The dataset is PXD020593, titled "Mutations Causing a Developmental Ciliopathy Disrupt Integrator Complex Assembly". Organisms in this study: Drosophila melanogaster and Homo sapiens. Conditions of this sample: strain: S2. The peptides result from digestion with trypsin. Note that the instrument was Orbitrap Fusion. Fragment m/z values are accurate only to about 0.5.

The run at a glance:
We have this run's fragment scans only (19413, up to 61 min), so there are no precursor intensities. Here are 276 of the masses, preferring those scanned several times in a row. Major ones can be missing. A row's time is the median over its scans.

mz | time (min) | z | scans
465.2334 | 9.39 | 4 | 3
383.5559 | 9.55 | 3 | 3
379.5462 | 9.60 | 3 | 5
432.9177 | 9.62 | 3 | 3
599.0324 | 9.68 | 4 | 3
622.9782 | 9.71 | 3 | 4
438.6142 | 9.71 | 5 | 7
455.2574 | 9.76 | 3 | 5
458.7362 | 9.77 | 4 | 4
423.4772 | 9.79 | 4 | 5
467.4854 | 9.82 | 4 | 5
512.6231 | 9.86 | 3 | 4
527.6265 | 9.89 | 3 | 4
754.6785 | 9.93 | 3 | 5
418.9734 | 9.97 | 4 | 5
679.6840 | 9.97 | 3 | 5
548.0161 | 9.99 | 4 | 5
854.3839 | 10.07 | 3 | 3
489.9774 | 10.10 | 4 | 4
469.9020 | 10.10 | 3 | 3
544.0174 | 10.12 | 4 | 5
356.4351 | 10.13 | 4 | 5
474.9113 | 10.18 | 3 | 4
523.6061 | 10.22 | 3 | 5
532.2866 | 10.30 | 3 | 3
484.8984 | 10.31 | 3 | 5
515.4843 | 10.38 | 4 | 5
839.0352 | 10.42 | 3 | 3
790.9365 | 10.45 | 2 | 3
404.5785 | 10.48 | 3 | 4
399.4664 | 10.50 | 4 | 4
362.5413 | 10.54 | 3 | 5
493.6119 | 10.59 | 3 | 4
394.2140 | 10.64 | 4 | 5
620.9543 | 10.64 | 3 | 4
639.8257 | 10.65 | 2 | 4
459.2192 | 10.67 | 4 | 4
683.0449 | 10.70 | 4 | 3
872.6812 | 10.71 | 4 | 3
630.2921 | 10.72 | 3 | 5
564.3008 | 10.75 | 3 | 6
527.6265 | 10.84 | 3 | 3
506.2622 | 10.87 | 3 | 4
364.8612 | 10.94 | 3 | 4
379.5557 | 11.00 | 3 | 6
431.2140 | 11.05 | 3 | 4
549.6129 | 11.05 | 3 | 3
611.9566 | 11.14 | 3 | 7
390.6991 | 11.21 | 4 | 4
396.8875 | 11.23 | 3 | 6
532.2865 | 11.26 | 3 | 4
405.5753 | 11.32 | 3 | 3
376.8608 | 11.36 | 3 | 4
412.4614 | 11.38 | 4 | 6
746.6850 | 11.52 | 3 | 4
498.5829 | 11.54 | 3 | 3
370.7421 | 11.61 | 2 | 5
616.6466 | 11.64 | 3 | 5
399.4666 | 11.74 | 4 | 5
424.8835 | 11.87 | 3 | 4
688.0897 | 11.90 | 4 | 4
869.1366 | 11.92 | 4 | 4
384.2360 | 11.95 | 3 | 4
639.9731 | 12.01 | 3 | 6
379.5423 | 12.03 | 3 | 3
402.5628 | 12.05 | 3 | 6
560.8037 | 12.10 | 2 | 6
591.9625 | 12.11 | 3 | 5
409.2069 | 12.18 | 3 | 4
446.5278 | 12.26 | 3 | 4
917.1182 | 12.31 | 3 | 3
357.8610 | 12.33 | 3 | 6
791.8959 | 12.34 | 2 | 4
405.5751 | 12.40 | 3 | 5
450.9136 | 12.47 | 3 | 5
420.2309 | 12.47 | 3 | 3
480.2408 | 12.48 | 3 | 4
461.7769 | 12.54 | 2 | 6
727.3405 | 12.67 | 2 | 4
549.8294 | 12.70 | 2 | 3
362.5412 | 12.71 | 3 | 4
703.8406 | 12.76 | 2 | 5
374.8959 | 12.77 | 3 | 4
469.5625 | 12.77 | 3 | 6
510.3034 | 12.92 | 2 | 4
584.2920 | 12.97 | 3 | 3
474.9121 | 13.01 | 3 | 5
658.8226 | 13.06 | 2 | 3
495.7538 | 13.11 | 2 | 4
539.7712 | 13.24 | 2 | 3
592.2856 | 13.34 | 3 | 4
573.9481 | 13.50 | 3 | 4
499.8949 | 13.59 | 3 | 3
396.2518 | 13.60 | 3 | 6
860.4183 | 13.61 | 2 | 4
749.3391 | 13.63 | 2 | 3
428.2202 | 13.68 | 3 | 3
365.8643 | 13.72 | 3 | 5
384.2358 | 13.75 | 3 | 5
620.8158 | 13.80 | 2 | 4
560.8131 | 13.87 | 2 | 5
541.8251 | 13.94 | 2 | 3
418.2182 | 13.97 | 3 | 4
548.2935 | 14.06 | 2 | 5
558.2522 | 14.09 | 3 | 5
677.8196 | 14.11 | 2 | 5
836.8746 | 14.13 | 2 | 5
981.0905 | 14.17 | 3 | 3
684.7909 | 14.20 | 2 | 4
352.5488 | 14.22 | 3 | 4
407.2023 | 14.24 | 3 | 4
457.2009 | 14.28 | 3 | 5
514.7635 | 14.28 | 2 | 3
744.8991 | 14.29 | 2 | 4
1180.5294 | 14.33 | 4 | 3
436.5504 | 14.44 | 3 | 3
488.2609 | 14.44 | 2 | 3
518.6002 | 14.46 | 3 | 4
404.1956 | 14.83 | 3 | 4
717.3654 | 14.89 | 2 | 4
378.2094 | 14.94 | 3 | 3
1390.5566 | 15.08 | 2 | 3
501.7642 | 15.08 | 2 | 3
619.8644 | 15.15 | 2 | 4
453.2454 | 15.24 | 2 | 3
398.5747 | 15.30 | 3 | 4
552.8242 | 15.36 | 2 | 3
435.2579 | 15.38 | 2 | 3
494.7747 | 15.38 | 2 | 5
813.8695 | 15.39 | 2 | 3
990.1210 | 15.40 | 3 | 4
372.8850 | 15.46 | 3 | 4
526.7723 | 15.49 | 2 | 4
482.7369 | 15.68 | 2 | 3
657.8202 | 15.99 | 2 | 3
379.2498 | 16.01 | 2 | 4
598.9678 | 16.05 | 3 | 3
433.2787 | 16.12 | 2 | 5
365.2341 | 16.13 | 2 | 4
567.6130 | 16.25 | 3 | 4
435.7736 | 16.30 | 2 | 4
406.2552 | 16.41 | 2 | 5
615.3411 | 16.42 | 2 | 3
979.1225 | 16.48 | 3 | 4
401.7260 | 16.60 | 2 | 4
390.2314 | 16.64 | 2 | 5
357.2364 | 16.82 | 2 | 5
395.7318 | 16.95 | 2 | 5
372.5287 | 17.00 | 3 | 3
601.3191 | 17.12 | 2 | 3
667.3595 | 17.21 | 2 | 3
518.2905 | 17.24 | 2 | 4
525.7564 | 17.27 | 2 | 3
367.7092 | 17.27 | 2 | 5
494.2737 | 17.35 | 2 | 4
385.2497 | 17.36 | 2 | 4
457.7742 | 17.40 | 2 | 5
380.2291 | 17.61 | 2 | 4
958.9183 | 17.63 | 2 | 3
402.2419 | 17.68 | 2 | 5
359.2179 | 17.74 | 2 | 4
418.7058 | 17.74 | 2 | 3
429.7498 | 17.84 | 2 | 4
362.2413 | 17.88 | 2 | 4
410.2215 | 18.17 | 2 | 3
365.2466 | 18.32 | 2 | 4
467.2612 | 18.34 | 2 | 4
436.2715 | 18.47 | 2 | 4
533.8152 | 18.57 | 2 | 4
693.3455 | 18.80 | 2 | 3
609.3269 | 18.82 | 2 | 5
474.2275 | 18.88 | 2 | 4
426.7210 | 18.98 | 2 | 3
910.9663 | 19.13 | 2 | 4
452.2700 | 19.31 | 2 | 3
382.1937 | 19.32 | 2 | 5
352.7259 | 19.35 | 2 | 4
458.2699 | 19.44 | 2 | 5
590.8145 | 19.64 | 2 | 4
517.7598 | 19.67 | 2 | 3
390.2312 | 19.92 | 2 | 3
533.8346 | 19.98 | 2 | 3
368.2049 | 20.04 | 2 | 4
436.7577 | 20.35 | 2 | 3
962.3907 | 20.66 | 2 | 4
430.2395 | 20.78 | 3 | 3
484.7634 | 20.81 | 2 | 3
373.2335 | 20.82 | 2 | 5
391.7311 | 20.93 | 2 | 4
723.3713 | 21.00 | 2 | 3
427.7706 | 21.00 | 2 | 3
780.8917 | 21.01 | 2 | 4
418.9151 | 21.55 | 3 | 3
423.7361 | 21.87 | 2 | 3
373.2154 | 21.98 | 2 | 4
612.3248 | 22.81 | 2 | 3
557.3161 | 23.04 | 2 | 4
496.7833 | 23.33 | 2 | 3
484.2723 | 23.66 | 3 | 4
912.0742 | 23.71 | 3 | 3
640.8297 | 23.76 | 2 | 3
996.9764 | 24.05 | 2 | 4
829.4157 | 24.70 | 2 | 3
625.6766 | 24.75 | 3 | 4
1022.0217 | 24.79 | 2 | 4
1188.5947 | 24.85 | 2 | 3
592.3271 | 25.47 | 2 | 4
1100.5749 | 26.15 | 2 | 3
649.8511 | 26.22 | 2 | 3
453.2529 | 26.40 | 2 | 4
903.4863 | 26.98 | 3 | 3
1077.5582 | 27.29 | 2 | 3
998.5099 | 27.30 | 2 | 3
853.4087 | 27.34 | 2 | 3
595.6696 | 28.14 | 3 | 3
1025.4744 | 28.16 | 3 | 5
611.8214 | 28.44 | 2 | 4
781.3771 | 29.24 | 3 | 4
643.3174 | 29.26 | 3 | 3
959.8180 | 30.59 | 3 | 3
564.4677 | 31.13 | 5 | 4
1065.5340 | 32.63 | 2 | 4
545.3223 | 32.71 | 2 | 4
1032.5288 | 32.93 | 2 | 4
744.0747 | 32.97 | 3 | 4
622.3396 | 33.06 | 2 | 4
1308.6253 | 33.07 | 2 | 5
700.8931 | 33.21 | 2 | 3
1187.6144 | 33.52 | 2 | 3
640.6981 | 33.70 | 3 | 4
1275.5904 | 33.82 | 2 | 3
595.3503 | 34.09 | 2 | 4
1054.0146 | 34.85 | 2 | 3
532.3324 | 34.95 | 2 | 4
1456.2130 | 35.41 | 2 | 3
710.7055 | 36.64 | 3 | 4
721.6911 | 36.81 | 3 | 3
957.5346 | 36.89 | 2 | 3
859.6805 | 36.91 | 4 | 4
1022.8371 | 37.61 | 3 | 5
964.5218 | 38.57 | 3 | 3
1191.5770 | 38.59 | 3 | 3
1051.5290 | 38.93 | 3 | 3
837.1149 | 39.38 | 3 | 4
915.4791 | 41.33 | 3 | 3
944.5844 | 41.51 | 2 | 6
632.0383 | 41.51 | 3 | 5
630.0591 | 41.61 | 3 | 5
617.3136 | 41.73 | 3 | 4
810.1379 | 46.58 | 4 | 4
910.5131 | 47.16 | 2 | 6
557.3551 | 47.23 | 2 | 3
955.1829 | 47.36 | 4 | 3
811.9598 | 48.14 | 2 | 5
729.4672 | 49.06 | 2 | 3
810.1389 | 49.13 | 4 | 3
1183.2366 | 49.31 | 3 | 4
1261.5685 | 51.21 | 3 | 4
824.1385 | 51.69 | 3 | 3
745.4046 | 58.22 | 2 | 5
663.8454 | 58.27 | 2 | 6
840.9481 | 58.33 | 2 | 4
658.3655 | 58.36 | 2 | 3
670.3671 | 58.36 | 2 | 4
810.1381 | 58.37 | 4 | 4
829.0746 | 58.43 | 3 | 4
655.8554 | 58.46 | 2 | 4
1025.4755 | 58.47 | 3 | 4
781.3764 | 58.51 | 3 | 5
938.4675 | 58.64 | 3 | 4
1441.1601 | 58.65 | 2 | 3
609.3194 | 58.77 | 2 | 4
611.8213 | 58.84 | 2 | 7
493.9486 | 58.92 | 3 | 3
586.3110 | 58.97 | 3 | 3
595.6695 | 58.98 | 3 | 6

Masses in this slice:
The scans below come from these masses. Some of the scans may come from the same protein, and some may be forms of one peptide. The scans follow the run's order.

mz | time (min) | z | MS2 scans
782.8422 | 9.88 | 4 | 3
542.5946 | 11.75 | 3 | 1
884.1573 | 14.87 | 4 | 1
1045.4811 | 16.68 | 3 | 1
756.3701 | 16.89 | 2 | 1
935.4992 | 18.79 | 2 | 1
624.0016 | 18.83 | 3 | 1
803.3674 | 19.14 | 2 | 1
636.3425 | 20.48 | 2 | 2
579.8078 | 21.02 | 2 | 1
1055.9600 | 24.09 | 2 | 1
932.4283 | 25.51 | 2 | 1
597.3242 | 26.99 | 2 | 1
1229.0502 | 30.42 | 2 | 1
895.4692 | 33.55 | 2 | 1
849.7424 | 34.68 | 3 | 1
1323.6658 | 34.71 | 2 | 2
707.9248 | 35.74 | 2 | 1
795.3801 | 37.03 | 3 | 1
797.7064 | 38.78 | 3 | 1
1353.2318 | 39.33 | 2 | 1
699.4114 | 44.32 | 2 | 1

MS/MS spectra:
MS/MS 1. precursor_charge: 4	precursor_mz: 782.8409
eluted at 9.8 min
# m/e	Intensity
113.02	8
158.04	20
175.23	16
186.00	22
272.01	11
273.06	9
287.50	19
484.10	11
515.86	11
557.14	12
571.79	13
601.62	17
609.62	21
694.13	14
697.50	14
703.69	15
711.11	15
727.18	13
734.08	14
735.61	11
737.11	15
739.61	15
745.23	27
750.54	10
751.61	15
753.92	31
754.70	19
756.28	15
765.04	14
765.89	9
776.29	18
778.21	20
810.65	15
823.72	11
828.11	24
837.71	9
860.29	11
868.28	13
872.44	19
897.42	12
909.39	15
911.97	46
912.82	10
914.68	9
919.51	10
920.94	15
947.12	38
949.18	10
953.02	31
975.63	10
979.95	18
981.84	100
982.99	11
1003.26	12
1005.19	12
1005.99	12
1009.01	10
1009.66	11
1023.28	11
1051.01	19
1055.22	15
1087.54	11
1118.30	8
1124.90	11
Candidates: {"NASNQMHVHDTASNDSNSNTNSIDRENR": "99%"}
From: E3 ubiquitin-protein ligase RING1 (Sce, Q9VB08)
Fragment matches: 158.04 a2 or y1-NH3, 175.23 y1, 186.00 b2, 697.50 b13 2+, 753.92 y13 2+, 868.28 y15 2+, 872.44 y7-NH3 or y23 3+, 911.97 y16 2+, 953.02 y25 3+, 981.84 y26 3+, 1087.54 y9-NH3

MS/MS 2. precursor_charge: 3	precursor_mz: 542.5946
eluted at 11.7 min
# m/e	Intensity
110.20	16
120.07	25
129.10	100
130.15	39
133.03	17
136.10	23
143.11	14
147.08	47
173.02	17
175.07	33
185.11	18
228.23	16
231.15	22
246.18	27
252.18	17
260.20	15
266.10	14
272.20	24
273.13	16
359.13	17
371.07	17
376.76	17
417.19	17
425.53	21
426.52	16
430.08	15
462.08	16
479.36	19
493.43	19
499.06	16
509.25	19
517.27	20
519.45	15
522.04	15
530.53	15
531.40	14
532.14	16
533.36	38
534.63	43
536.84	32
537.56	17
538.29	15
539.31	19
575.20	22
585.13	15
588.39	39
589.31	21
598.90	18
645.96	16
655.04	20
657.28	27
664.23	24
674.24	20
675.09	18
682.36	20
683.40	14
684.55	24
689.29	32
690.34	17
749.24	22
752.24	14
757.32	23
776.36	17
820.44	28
Candidates: {"TSKEEC(cam)DSTASAIVK": "99%"}
From: Ced-12 (Ced-12, Q9VKB2)
Fragment matches: 129.10 y1-H2O, 147.08 y1, 246.18 y2, 359.13 y3, 425.53 b7 2+, 517.27 y5, 536.84 p-H2O 3+, 575.20 b5, 588.39 y6, 598.90 b11 2+, 689.29 y7, 690.34 y7 iso1, 776.36 y8

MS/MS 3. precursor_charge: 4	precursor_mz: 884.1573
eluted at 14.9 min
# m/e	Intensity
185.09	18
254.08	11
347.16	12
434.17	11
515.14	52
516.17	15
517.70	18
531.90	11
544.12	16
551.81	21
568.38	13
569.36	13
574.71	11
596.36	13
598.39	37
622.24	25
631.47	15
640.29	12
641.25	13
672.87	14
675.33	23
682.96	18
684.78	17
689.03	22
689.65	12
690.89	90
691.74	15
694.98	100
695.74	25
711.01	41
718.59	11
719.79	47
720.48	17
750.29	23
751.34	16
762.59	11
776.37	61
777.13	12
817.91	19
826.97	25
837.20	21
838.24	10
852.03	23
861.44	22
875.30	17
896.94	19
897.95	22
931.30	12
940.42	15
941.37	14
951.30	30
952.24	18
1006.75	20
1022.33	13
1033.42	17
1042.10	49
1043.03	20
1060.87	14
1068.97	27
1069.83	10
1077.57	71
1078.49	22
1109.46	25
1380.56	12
Candidates: {"ENRDPGHSGTSAASAITSASNAAPSSSANSGASTSATR": "99%"}
From: E3 ubiquitin-protein ligase RING1 (Sce, Q9VB08)
Fragment matches: 347.16 y3, 434.17 y4, 515.14 b4, 516.17 b4 iso1, 622.24 y6, 641.25 a6 or b13 2+, 690.89 y15 2+, 694.98 b22 3+, 719.79 b15 2+, 750.29 y8, 776.37 b16 2+, 826.97 b17 2+, 837.20 y9, 838.24 y9 iso1, 875.30 b8-H2O, 896.94 b19-H2O 2+, 897.95 y20 2+, 940.42 b20-H2O 2+, 951.30 y10, 952.24 y10 iso1, 1022.33 y11, 1042.10 b22 2+, 1077.57 b23 2+, 1109.46 y12, 1380.56 y15

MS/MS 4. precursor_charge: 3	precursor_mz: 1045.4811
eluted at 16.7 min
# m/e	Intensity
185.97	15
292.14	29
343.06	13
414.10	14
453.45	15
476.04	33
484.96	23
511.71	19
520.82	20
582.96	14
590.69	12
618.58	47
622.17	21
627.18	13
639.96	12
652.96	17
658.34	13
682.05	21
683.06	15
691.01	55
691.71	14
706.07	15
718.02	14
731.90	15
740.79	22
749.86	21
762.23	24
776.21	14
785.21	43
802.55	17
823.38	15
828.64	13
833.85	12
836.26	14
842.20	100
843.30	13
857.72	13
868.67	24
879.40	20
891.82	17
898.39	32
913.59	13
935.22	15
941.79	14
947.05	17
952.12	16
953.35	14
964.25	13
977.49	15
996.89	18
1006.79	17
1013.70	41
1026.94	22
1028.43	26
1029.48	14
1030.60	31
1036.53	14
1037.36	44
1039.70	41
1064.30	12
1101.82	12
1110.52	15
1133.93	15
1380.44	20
Against scan 3, the neutral mass is about 399.18 Da lighter. Shared peaks include scan 3's y6, y15, y15 2+ and y20 2+. Shifted by that mass, divided by the ion's charge: that scan's b17 2+ to 627.18 (b14 2+ here), b22 2+ to 842.20 (b19 2+ here).
Candidates: {"DPGHSGTSAASAITSASNAAPSSSANSGASTSATR": "90%"}
From: E3 ubiquitin-protein ligase RING1 (Sce, Q9VB08)
Fragment matches: 476.04 b5-H2O or y10 2+, 622.17 y6, 627.18 b14 2+, 691.01 y15 2+, 740.79 b17-H2O 2+, 749.86 b17 2+, 762.23 y17 2+, 842.20 b19 2+, 898.39 y20 2+, 941.79 y21 2+, 1013.70 b23 2+, 1039.70 p-H2O 3+, 1380.44 y15

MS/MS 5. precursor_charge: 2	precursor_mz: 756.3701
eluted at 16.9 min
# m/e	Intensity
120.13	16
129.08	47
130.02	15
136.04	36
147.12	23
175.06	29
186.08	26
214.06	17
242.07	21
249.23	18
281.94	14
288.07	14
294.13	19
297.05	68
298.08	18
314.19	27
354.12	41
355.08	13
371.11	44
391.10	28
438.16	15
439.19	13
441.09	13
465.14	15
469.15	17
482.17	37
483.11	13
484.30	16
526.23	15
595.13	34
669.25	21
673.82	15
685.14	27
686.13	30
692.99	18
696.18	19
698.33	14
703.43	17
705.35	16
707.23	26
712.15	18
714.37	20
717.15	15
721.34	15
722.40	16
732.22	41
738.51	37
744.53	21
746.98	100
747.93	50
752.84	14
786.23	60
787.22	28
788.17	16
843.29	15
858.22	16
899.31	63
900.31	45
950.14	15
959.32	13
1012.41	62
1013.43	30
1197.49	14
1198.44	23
Candidates: {"QGQGQIITC(cam)SGSFK via the M+1 peak": "99%"}
From: DNA damage-binding protein 1 (pic, Q9XYZ5)
Fragment matches: 120.13 F immonium, 129.08 y1-H2O, 147.12 y1, 186.08 b2, 294.13 y2, 297.05 b3-NH3, 314.19 b3, 354.12 b4-NH3, 355.08 b4-NH3 iso1, 371.11 b4, 438.16 y4, 482.17 b5-NH3, 483.11 b5-NH3 iso1, 595.13 b6-NH3, 685.14 y6, 707.23 b7-H2O, 746.98 p-H2O 2+, 786.23 y7, 787.22 y7 iso1, 899.31 y8, 900.31 y8 iso1, 1012.41 y9, 1013.43 y9 iso1, 1197.49 y11

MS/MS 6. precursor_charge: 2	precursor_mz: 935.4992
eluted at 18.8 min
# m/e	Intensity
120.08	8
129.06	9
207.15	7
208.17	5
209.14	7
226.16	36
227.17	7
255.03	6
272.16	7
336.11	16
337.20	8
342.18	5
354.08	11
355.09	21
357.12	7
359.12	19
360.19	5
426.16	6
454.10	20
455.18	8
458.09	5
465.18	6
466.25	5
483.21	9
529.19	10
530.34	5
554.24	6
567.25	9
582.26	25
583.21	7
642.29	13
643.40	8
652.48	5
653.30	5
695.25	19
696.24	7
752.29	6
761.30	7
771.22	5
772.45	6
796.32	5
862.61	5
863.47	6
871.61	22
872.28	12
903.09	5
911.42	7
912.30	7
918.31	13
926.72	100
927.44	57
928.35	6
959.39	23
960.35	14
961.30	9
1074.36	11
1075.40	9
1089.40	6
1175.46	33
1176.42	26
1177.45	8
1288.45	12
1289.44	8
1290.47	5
Candidates: {"KPQEVITDSTEIAVSPR": "99%"}
From: E3 ubiquitin-protein ligase RING1 (Sce, Q9VB08)
Fragment matches: 209.14 b2-NH3, 226.16 b2, 255.03 y2-NH3, 272.16 y2, 336.11 b3-H2O, 354.08 b3, 359.12 y3, 360.19 y3 iso1, 458.09 y4, 465.18 b4-H2O, 483.21 b4, 529.19 y5, 554.24 a5, 582.26 b5, 583.21 b5 iso1, 642.29 y6, 695.25 b6, 696.24 b6 iso1, 771.22 y7, 796.32 b7, 871.61 y16 2+, 872.28 y8, 911.42 b8, 926.72 p-H2O 2+, 927.44 p-NH3 2+, 959.39 y9, 960.35 y9 iso1, 1074.36 y10, 1075.40 y10 iso1, 1175.46 y11, 1176.42 y11 iso1, 1288.45 y12, 1289.44 y12 iso1

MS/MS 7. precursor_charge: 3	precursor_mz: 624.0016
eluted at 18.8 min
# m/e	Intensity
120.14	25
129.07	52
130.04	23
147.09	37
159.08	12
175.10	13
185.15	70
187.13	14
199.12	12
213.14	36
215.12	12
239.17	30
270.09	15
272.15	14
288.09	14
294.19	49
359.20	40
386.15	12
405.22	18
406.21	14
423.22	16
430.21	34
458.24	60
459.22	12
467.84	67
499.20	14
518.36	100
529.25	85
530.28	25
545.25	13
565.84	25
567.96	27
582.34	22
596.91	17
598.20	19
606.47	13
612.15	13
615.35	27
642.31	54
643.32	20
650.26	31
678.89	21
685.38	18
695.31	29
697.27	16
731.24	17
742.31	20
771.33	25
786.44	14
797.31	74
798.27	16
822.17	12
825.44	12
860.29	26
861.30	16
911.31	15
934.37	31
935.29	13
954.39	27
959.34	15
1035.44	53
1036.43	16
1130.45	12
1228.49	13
The same neutral mass as scan 6, at another charge and at about the same time. Recurring here: that scan's b8, y2, y3, y4, y5, y6, y7 and y9.
Candidates: {"KPQEVITDSTEIAVSPR": "99%"}
From: E3 ubiquitin-protein ligase RING1 (Sce, Q9VB08)
Fragment matches: 175.10 y1, 272.15 y2, 359.20 y3, 386.15 y7 2+, 458.24 y4, 459.22 y4 iso1, 529.25 y5, 530.28 y5 iso1, 582.34 b5, 642.31 y6, 643.32 y6 iso1, 685.38 y13-H2O 2+, 695.31 b6, 771.33 y7, 911.31 b8, 959.34 y9, 1228.49 b11

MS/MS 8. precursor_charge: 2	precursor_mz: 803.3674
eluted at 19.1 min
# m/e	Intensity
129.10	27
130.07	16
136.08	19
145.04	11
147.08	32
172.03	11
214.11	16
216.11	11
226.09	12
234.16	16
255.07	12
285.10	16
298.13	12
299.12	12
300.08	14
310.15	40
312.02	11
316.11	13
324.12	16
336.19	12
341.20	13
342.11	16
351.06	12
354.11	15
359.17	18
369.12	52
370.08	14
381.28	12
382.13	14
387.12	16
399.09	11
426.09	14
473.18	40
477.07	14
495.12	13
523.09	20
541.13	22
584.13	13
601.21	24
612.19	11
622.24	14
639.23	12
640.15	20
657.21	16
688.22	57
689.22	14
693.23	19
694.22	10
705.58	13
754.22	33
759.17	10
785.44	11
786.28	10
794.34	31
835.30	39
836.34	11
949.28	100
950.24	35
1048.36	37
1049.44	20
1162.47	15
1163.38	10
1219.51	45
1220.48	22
Candidates: {"GGGSGAGNVNFSQYYK": "99%"}
From: Ced-12 (Ced-12, Q9VKB2)
Fragment matches: 129.10 y1-H2O, 136.08 Y immonium, 147.08 y1, 172.03 b3, 298.13 b5-H2O, 310.15 y2, 316.11 b5, 359.17 a6, 369.12 b6-H2O, 370.08 b6-H2O iso1, 387.12 b6, 426.09 b7-H2O, 473.18 y3, 541.13 b8-NH3, 601.21 y4, 639.23 b9-H2O, 640.15 b9-NH3, 657.21 b9, 688.22 y5, 689.22 y5 iso1, 754.22 b10-NH3, 794.34 p-H2O 2+, 835.30 y6, 836.34 y6 iso1, 949.28 y7, 950.24 y7 iso1, 1048.36 y8, 1049.44 y8 iso1, 1162.47 y9, 1163.38 y9 iso1, 1219.51 y10, 1220.48 y10 iso1

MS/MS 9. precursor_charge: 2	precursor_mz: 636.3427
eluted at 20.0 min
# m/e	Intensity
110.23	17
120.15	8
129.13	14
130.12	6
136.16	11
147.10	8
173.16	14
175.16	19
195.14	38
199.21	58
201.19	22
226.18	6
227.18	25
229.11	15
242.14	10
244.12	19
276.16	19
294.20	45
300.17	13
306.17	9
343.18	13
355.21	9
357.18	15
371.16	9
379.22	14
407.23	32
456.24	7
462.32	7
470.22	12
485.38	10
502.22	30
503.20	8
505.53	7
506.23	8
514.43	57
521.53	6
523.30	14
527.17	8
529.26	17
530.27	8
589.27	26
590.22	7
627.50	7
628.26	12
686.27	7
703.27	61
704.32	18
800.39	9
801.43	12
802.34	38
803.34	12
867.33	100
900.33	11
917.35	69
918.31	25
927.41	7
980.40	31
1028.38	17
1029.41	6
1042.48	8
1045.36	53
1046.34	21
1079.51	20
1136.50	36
Candidates: {"LLQDVNSPVMR": "99%"}
From: Ced-12 (Ced-12, Q9VKB2)
Fragment matches: 175.16 y1, 199.21 a2, 227.18 b2, 306.17 y2, 355.21 b3, 470.22 b4, 502.22 y4, 503.20 y4 iso1, 523.30 y9 2+, 589.27 y5, 590.22 y5 iso1, 627.50 p-H2O 2+, 686.27 y6-NH3, 703.27 y6, 704.32 y6 iso1, 802.34 y7, 803.34 y7 iso1, 867.33 b8, 900.33 y8-NH3, 917.35 y8, 918.31 y8 iso1, 1028.38 y9-NH3, 1029.41 y9-NH3 iso1, 1045.36 y9, 1046.34 y9 iso1, 1079.51 b10-H2O

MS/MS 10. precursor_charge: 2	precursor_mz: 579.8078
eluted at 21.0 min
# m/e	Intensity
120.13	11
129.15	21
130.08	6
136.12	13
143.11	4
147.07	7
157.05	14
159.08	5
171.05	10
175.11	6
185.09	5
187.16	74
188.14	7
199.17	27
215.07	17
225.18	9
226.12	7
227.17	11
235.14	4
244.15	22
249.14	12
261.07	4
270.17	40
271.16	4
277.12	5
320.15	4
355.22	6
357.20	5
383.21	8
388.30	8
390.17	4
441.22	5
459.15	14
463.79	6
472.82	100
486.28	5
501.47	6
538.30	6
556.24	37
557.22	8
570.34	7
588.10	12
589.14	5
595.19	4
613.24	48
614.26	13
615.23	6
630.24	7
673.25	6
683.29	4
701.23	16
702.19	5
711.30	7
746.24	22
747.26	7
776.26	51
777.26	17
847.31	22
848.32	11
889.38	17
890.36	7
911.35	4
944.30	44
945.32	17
Candidates: {"TIPTMEELPK": "99%"}
From: Ced-12 (Ced-12, Q9VKB2)
Fragment matches: 147.07 y1, 187.16 a2, 215.07 b2, 244.15 y2, 357.20 y3, 472.82 y8 2+, 486.28 y4, 673.25 b6, 746.24 y6, 747.26 y6 iso1, 847.31 y7, 848.32 y7 iso1, 944.30 y8, 945.32 y8 iso1

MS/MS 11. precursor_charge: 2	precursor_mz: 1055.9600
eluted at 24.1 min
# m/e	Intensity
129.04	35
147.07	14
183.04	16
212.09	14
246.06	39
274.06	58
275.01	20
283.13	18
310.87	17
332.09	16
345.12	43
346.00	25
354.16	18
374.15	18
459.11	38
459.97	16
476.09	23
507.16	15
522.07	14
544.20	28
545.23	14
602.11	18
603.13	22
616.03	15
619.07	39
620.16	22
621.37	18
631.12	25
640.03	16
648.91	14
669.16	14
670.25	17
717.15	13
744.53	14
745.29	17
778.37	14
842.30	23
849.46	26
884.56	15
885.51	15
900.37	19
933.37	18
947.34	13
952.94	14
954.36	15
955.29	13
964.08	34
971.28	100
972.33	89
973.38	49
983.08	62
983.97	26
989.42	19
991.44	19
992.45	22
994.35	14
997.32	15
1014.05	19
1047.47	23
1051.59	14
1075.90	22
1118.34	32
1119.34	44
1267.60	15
Candidates: {"C(cam)LAN(deam)C(cam)PLYFPENSPDGQK": "40%", "C(cam)LANC(cam)PLYFPEN(deam)SPDGQK": "35%"}
Too few site-determining ions to place the modification firmly.
From: Rasputin (rin, Q9NH72), if the peptide is right
Fragment matches (best match): 129.04 y1-H2O, 147.07 y1, 246.06 a2, 274.06 b2, 332.09 y3, 345.12 b3, 544.20 y5, 602.11 b5-H2O, 603.13 b5-NH3, 620.16 b5, 631.12 y6, 717.15 b6, 745.29 y7, 954.36 y9-NH3, 971.28 y9, 1118.34 y10

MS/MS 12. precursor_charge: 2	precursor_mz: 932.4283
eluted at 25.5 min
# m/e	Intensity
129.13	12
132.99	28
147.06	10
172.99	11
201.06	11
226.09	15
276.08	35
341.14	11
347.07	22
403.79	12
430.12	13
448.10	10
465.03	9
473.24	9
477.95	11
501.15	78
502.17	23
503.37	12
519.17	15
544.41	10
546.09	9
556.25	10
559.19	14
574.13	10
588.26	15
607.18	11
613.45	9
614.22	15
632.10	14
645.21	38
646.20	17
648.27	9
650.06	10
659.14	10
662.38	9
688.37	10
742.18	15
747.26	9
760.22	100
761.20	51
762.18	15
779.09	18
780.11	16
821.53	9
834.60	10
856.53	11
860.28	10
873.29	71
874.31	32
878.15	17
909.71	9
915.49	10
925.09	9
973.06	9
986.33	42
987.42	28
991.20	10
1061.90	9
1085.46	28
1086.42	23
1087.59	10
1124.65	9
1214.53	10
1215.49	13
Candidates: {"TAC(cam)DAMEVLLN(deam)GSPQEK": "95%"}
From: Ced-12 (Ced-12, Q9VKB2)
Fragment matches: 147.06 y1, 172.99 b2, 276.08 y2, 430.12 b4-H2O, 448.10 b4, 501.15 y4, 502.17 y4 iso1, 519.17 b5, 588.26 y5, 632.10 b6-H2O, 645.21 y6, 646.20 y6 iso1, 650.06 b6, 742.18 y7-H2O, 760.22 y7, 761.20 y7 iso1, 779.09 b7, 860.28 b8-H2O, 873.29 y8, 874.31 y8 iso1, 878.15 b8, 986.33 y9, 987.42 y9 iso1, 991.20 b9, 1085.46 y10, 1214.53 y11

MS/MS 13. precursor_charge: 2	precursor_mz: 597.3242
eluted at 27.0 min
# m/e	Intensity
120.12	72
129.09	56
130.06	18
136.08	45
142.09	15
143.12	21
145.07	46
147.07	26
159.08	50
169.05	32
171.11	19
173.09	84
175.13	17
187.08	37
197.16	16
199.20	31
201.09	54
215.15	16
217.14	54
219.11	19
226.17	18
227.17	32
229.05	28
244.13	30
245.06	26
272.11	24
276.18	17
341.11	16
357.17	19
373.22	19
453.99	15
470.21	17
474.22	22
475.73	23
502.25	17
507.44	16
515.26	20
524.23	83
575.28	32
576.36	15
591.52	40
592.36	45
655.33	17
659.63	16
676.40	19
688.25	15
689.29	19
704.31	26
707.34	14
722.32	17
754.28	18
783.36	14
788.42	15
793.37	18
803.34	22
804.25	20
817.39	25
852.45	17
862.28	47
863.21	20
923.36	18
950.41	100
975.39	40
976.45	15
Candidates: {"TAVEAFKDILS": "99%"}
From: RH42110p (Dmel\CG11123, Q7JX95)
Fragment matches: 120.12 F immonium, 145.07 a2, 173.09 b2, 219.11 y2, 244.13 a3, 272.11 b3, 373.22 a4, 575.28 y5, 576.36 y5 iso1, 704.31 y6-H2O, 722.32 y6, 793.37 y7, 862.28 b8, 863.21 b8 iso1, 975.39 b9, 976.45 b9 iso1

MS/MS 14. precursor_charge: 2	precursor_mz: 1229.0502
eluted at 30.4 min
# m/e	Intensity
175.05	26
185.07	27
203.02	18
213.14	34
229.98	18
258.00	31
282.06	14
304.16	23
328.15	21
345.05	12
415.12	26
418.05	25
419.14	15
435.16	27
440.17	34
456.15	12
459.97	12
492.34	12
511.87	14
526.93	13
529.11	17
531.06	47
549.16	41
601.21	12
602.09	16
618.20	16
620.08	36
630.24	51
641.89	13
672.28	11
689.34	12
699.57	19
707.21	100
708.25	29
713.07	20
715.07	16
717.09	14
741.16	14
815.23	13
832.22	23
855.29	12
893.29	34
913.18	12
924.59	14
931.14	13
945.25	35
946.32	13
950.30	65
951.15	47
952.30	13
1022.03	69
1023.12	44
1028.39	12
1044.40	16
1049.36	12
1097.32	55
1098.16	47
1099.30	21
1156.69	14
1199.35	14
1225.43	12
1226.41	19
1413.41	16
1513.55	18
Candidates: {"LVDSPC(cam)C(cam)IVTSQFGWSANMER": "99%"}
From: Heat shock protein 83 (Hsp83, P02828)
Fragment matches: 175.05 y1, 185.07 a2, 213.14 b2, 304.16 y2, 328.15 b3, 415.12 b4, 418.05 y3-NH3, 435.16 y3, 549.16 y4, 602.09 y5-H2O, 620.08 y5, 672.28 b6, 707.21 y6, 708.25 y6 iso1, 815.23 b7-NH3, 832.22 b7, 893.29 y7, 945.25 b8, 946.32 b8 iso1, 950.30 y8, 951.15 y8 iso1, 1022.03 y17 2+, 1044.40 b9, 1097.32 y9, 1098.16 y9 iso1, 1225.43 y10, 1413.41 y12

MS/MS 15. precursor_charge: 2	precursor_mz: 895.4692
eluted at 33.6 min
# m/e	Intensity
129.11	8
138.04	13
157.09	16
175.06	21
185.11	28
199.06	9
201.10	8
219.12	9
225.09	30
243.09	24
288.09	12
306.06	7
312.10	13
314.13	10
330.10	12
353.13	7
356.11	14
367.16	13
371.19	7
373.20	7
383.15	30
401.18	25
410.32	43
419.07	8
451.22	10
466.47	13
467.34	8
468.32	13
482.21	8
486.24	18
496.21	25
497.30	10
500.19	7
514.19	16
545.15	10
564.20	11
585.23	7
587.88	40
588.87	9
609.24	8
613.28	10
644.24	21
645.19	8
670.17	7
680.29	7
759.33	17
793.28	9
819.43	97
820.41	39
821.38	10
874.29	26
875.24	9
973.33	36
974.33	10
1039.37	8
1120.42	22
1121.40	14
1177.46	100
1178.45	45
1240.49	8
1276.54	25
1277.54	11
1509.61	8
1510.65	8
Candidates: {"ALESLVGFVDDVQLER": "99%"}
From: RH42110p (Dmel\CG11123, Q7JX95)
Fragment matches: 157.09 a2 or y1-H2O, 175.06 y1, 185.11 b2, 314.13 b3, 373.20 a4, 383.15 b4-H2O, 401.18 b4, 486.24 a5, 496.21 b5-H2O, 497.30 b5-H2O iso1, 514.19 b5, 545.15 y4, 585.23 a6, 613.28 b6, 644.24 y5, 645.19 y5 iso1, 670.17 b7, 759.33 y6, 874.29 y7, 875.24 y7 iso1, 973.33 y8, 974.33 y8 iso1, 1120.42 y9, 1121.40 y9 iso1, 1177.46 y10, 1178.45 y10 iso1, 1276.54 y11, 1277.54 y11 iso1

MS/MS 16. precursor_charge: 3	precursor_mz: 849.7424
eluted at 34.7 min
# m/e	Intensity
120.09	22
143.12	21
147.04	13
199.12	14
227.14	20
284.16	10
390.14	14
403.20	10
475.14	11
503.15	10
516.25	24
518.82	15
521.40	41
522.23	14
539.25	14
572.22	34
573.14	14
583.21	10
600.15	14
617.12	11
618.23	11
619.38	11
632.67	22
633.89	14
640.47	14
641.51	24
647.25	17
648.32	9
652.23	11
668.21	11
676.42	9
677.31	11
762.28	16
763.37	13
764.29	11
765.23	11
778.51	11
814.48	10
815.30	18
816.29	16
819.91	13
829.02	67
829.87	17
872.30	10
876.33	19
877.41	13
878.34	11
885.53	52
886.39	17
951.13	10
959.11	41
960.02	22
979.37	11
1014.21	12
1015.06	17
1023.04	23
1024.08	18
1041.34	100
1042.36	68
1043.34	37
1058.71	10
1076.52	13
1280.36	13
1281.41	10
Candidates: {"RVFIMDNC(cam)EDLIPEYLNFMK": "99%"}
From: Heat shock protein 83 (Hsp83, P02828)
Fragment matches: 120.09 F immonium, 147.04 y1, 403.20 b3, 516.25 b4, 518.82 b8 2+, 521.40 y8 2+, 539.25 y4, 583.21 b9 2+, 647.25 b5, 648.32 b5 iso1, 652.23 y5, 762.28 b6, 815.30 y6, 876.33 b7, 877.41 b7 iso1, 951.13 y15 2+, 1041.34 y8, 1042.36 y8 iso1, 1280.36 b10, 1281.41 b10 iso1

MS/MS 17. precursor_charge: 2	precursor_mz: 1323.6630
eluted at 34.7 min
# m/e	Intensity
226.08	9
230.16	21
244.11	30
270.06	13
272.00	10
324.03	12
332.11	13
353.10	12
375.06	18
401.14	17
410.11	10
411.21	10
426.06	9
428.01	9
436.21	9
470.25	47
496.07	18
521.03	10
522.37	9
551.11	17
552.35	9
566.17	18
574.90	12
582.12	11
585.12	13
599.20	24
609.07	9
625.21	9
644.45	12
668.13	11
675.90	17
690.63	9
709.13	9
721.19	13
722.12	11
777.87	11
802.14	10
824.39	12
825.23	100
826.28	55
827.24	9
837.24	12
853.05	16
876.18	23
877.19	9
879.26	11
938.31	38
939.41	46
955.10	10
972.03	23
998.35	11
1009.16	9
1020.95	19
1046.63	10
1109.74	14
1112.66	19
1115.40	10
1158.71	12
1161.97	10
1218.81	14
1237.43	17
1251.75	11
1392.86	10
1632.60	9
Candidates: {"LGDDPNTYYVVATSLVIPEEPEPK": "90%"}
From: DNA damage-binding protein 1 (pic, Q9XYZ5)
Fragment matches: 226.08 y2-H2O, 244.11 y2, 401.14 b4, 470.25 y4, 582.12 y5-NH3, 599.20 y5, 825.23 y7, 826.28 y7 iso1, 876.18 b8, 877.19 b8 iso1, 938.31 y8, 1237.43 b11 or y11

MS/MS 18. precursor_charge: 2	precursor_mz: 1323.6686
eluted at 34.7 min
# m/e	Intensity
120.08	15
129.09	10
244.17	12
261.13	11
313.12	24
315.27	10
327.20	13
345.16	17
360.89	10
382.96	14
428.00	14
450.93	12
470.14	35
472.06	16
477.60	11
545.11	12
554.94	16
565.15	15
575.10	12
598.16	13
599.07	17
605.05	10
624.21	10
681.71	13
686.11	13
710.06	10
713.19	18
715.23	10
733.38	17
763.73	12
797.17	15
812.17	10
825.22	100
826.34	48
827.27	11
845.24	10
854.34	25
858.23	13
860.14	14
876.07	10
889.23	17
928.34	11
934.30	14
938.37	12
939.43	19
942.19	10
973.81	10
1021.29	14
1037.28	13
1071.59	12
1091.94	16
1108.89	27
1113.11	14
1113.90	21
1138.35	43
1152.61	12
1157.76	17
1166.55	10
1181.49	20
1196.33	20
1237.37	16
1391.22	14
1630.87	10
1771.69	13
Same precursor as scan 17 and at about the same time. Recurring here: scan 17's b8, y4, y5, y7 and y8.
Candidates: {"LGDDPNTYYVVATSLVIPEEPEPK": "90%"}
From: DNA damage-binding protein 1 (pic, Q9XYZ5)
Fragment matches: 382.96 b4-H2O, 470.14 y4, 599.07 y5, 713.19 b7, 825.22 y7, 826.34 y7 iso1, 858.23 b8-H2O, 876.07 b8, 938.37 y8, 1021.29 b9-H2O, 1037.28 y9, 1138.35 b10, 1237.37 b11

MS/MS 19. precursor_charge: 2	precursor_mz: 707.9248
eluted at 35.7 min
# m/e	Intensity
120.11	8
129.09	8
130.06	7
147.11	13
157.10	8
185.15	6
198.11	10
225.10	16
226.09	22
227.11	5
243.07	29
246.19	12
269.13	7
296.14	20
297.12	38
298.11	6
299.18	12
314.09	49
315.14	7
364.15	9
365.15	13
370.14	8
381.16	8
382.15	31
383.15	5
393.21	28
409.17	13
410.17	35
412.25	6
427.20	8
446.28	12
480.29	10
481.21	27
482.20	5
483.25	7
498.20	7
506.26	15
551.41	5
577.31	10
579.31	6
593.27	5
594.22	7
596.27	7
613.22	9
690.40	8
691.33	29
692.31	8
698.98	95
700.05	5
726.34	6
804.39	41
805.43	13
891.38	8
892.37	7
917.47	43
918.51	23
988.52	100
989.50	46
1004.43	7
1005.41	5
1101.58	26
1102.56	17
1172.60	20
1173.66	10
Candidates: {"QNAIALLNALFVK": "99%"}
From: Ced-12 (Ced-12, Q9VKB2)
Fragment matches: 120.11 F immonium, 129.09 y1-H2O, 147.11 y1, 225.10 b2-H2O, 226.09 b2-NH3, 243.07 b2, 246.19 y2, 296.14 b3-H2O, 297.12 b3-NH3, 314.09 b3, 393.21 y3, 409.17 b4-H2O, 410.17 b4-NH3, 427.20 b4, 480.29 b5-H2O, 481.21 b5-NH3, 482.20 b5-NH3 iso1, 498.20 b5, 506.26 y4, 551.41 y10 2+, 577.31 y5, 593.27 b6-H2O, 594.22 b6-NH3, 691.33 y6, 692.31 y6 iso1, 698.98 p-H2O 2+, 804.39 y7, 805.43 y7 iso1, 891.38 b9-H2O, 917.47 y8, 918.51 y8 iso1, 988.52 y9, 989.50 y9 iso1, 1004.43 b10-H2O, 1101.58 y10, 1102.56 y10 iso1, 1172.60 y11, 1173.66 y11 iso1

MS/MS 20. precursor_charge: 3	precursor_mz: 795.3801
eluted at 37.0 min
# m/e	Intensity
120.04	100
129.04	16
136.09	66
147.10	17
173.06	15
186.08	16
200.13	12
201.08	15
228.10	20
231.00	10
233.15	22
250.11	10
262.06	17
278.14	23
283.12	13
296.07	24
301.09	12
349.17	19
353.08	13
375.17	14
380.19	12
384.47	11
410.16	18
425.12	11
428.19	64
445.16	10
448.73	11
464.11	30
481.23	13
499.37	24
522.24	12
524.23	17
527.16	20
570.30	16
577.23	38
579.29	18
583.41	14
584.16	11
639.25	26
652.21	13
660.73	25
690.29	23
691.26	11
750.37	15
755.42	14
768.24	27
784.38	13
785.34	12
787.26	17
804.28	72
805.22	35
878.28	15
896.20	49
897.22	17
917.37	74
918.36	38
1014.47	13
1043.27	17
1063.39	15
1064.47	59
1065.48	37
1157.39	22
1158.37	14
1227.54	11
Candidates: {"GTHIDDEQFNYFINILDAMK": "99%"}
From: RH42110p (Dmel\CG11123, Q7JX95)
Fragment matches: 120.04 F immonium, 129.04 y1-H2O, 136.09 Y immonium, 147.10 y1, 278.14 y2, 296.07 b3, 349.17 y3, 448.73 b8 2+, 464.11 y4, 522.24 b9 2+, 524.23 b5, 570.30 b10-H2O 2+, 577.23 y5, 579.29 b10 2+, 639.25 b6, 660.73 b11 2+, 690.29 y6, 691.26 y6 iso1, 768.24 b7, 804.28 y7, 805.22 y7 iso1, 878.28 b8-H2O, 896.20 b8, 897.22 b8 iso1, 917.37 y8, 918.36 y8 iso1, 1043.27 b9, 1064.47 y9, 1065.48 y9 iso1, 1157.39 b10, 1158.37 b10 iso1, 1227.54 y10

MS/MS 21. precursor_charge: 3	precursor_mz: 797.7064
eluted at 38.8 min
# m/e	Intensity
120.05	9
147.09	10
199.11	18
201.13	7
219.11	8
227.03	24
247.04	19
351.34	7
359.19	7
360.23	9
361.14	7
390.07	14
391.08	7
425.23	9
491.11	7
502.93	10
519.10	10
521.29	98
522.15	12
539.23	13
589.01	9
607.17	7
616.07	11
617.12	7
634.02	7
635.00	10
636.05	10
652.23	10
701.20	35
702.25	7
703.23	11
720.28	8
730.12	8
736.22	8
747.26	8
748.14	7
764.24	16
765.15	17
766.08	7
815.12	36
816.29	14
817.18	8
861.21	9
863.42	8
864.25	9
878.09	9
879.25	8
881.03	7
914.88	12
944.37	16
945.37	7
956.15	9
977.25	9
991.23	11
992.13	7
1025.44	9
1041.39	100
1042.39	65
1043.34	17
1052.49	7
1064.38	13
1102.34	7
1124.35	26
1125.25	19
Relative to scan 16, this peptide measures about 156.11 Da lighter. Shared peaks include that scan's y1, y4, y5, y8 and y8 2+. Shifted by that mass: scan 16's b3 to 247.04 (b2 here), b4 to 360.23 (b3 here), b5 to 491.11 (b4 here), b7 to 720.28 (b6 here), b10 to 1124.35 (b9 here).
Candidates: {"VFIMDNC(cam)EDLIPEYLNFMK": "99%"}
From: Heat shock protein 83 (Hsp83, P02828)
Fragment matches: 120.05 F immonium, 147.09 y1, 219.11 a2, 247.04 b2, 360.23 b3, 425.23 y3, 491.11 b4, 521.29 y8 2+, 539.23 y4, 652.23 y5, 703.23 b6-NH3, 720.28 b6, 747.26 y12-H2O 2+, 944.37 y7, 945.37 y7 iso1, 991.23 b8-H2O, 992.13 b8-H2O iso1, 1041.39 y8, 1042.39 y8 iso1, 1124.35 b9, 1125.25 b9 iso1

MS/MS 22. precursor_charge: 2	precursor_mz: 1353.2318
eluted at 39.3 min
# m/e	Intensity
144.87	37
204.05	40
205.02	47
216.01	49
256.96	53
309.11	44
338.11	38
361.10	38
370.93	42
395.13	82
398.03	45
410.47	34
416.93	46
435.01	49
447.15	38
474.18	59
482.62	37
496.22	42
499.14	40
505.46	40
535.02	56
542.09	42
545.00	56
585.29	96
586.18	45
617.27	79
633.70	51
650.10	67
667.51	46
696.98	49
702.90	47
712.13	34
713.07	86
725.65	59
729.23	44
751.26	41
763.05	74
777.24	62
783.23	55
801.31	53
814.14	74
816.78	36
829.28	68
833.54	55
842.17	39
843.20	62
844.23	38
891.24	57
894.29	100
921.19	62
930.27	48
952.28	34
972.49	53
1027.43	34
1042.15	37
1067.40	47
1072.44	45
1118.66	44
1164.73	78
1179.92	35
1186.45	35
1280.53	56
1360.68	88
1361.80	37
Candidates: {"QDNVETEATMLIPVPSPIGGVIVIGR": "60%"}
From: DNA damage-binding protein 1 (pic, Q9XYZ5), if the peptide is right
Fragment matches: 216.01 a2, 1067.40 y11, 1164.73 y12, 1360.68 y14, 1361.80 y14 iso1

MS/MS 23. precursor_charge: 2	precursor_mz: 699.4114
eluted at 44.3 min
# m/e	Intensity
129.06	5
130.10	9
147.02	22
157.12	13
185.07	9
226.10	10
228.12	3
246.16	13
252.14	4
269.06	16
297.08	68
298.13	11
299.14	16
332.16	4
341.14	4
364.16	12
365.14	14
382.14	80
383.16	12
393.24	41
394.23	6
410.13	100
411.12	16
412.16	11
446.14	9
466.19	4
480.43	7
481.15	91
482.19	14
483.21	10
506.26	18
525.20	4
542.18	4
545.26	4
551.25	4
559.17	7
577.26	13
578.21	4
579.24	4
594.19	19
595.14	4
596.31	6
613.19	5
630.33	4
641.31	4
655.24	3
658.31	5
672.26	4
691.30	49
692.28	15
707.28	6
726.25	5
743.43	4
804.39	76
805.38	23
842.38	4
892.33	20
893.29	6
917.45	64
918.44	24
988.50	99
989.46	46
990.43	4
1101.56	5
Against scan 19, the neutral mass is about 17.03 Da lighter. The peaks in common include scan 19's y4, y5, y6, y7, y8, y9, y10 and y10 2+. Shifted by that mass: that scan's b2 to 226.10, b3 to 297.08, b4 to 410.13, b5 to 481.15.
Candidates: {"(pyro)-QNAIALLNALFVK": "99%"}
From: Ced-12 (Ced-12, Q9VKB2)
Fragment matches: 129.06 y1-H2O, 147.02 y1, 226.10 b2, 228.12 y2-H2O, 246.16 y2, 269.06 a3, 297.08 b3, 382.14 a4, 393.24 y3, 394.23 y3 iso1, 410.13 b4, 411.12 b4 iso1, 481.15 b5, 482.19 b5 iso1, 506.26 y4, 551.25 y10 2+, 559.17 y5-H2O, 577.26 y5, 578.21 y5 iso1, 594.19 b6, 595.14 b6 iso1, 691.30 y6, 692.28 y6 iso1, 707.28 b7, 804.39 y7, 805.38 y7 iso1, 892.33 b9, 893.29 b9 iso1, 917.45 y8, 918.44 y8 iso1, 988.50 y9, 989.46 y9 iso1, 1101.56 y10

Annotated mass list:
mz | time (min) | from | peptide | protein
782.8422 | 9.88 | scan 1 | NASNQMHVHDTASNDSNSNTNSIDRENR | Sce
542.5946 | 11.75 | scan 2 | TSKEEC(cam)DSTASAIVK | Ced-12
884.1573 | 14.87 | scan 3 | ENRDPGHSGTSAASAITSASNAAPSSSANSGASTSATR | Sce
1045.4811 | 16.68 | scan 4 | DPGHSGTSAASAITSASNAAPSSSANSGASTSATR | Sce
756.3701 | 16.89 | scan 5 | QGQGQIITC(cam)SGSFK via the M+1 peak | pic
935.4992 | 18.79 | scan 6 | KPQEVITDSTEIAVSPR | Sce
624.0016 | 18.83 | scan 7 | KPQEVITDSTEIAVSPR | Sce
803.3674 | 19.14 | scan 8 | GGGSGAGNVNFSQYYK | Ced-12
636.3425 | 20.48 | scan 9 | LLQDVNSPVMR | Ced-12
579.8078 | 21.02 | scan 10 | TIPTMEELPK | Ced-12
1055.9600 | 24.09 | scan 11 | C(cam)LAN(deam)C(cam)PLYFPENSPDGQK (only a guess) | rin, if the peptide is right
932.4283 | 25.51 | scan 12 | TAC(cam)DAMEVLLN(deam)GSPQEK | Ced-12
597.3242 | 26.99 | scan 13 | TAVEAFKDILS | RH42110p (Q7JX95)
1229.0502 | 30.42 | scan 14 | LVDSPC(cam)C(cam)IVTSQFGWSANMER | Hsp83
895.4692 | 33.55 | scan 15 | ALESLVGFVDDVQLER | RH42110p (Q7JX95)
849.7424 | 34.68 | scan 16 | RVFIMDNC(cam)EDLIPEYLNFMK | Hsp83
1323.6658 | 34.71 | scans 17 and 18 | LGDDPNTYYVVATSLVIPEEPEPK | pic
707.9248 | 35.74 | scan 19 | QNAIALLNALFVK | Ced-12
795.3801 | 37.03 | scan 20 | GTHIDDEQFNYFINILDAMK | RH42110p (Q7JX95)
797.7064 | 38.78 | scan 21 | VFIMDNC(cam)EDLIPEYLNFMK | Hsp83
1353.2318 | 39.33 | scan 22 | QDNVETEATMLIPVPSPIGGVIVIGR (uncertain) | pic, if the peptide is right
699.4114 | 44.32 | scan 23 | (pyro)-QNAIALLNALFVK | Ced-12

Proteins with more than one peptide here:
- Scans 1, 3, 4, 6 and 7: 4 peptides of E3 ubiquitin-protein ligase RING1 (Sce, Q9VB08). These scans cover residues 22-38 and 190-252 of its 435 residues.
- Scans 2, 8, 9, 10, 12, 19 and 23: 6 peptides of Ced-12 (Ced-12, Q9VKB2). These scans cover residues 91-107, 227-250, 340-355, 521-535 and 596-605 of its 724 residues.
- Scans 5, 17 and 18: 2 peptides of DNA damage-binding protein 1 (pic, Q9XYZ5). These scans cover residues 368-381 and 822-845 of its 1140 residues. Scan 22 may belong here too.
- Scans 13, 15 and 20: 3 peptides of RH42110p (Dmel\CG11123, Q7JX95). These scans cover residues 35-54, 90-105 and 655-665 of its 665 residues.
- Scans 14, 16 and 21: 3 peptides of Heat shock protein 83 (Hsp83, P02828). These scans cover residues 352-371 and 577-597 of its 717 residues.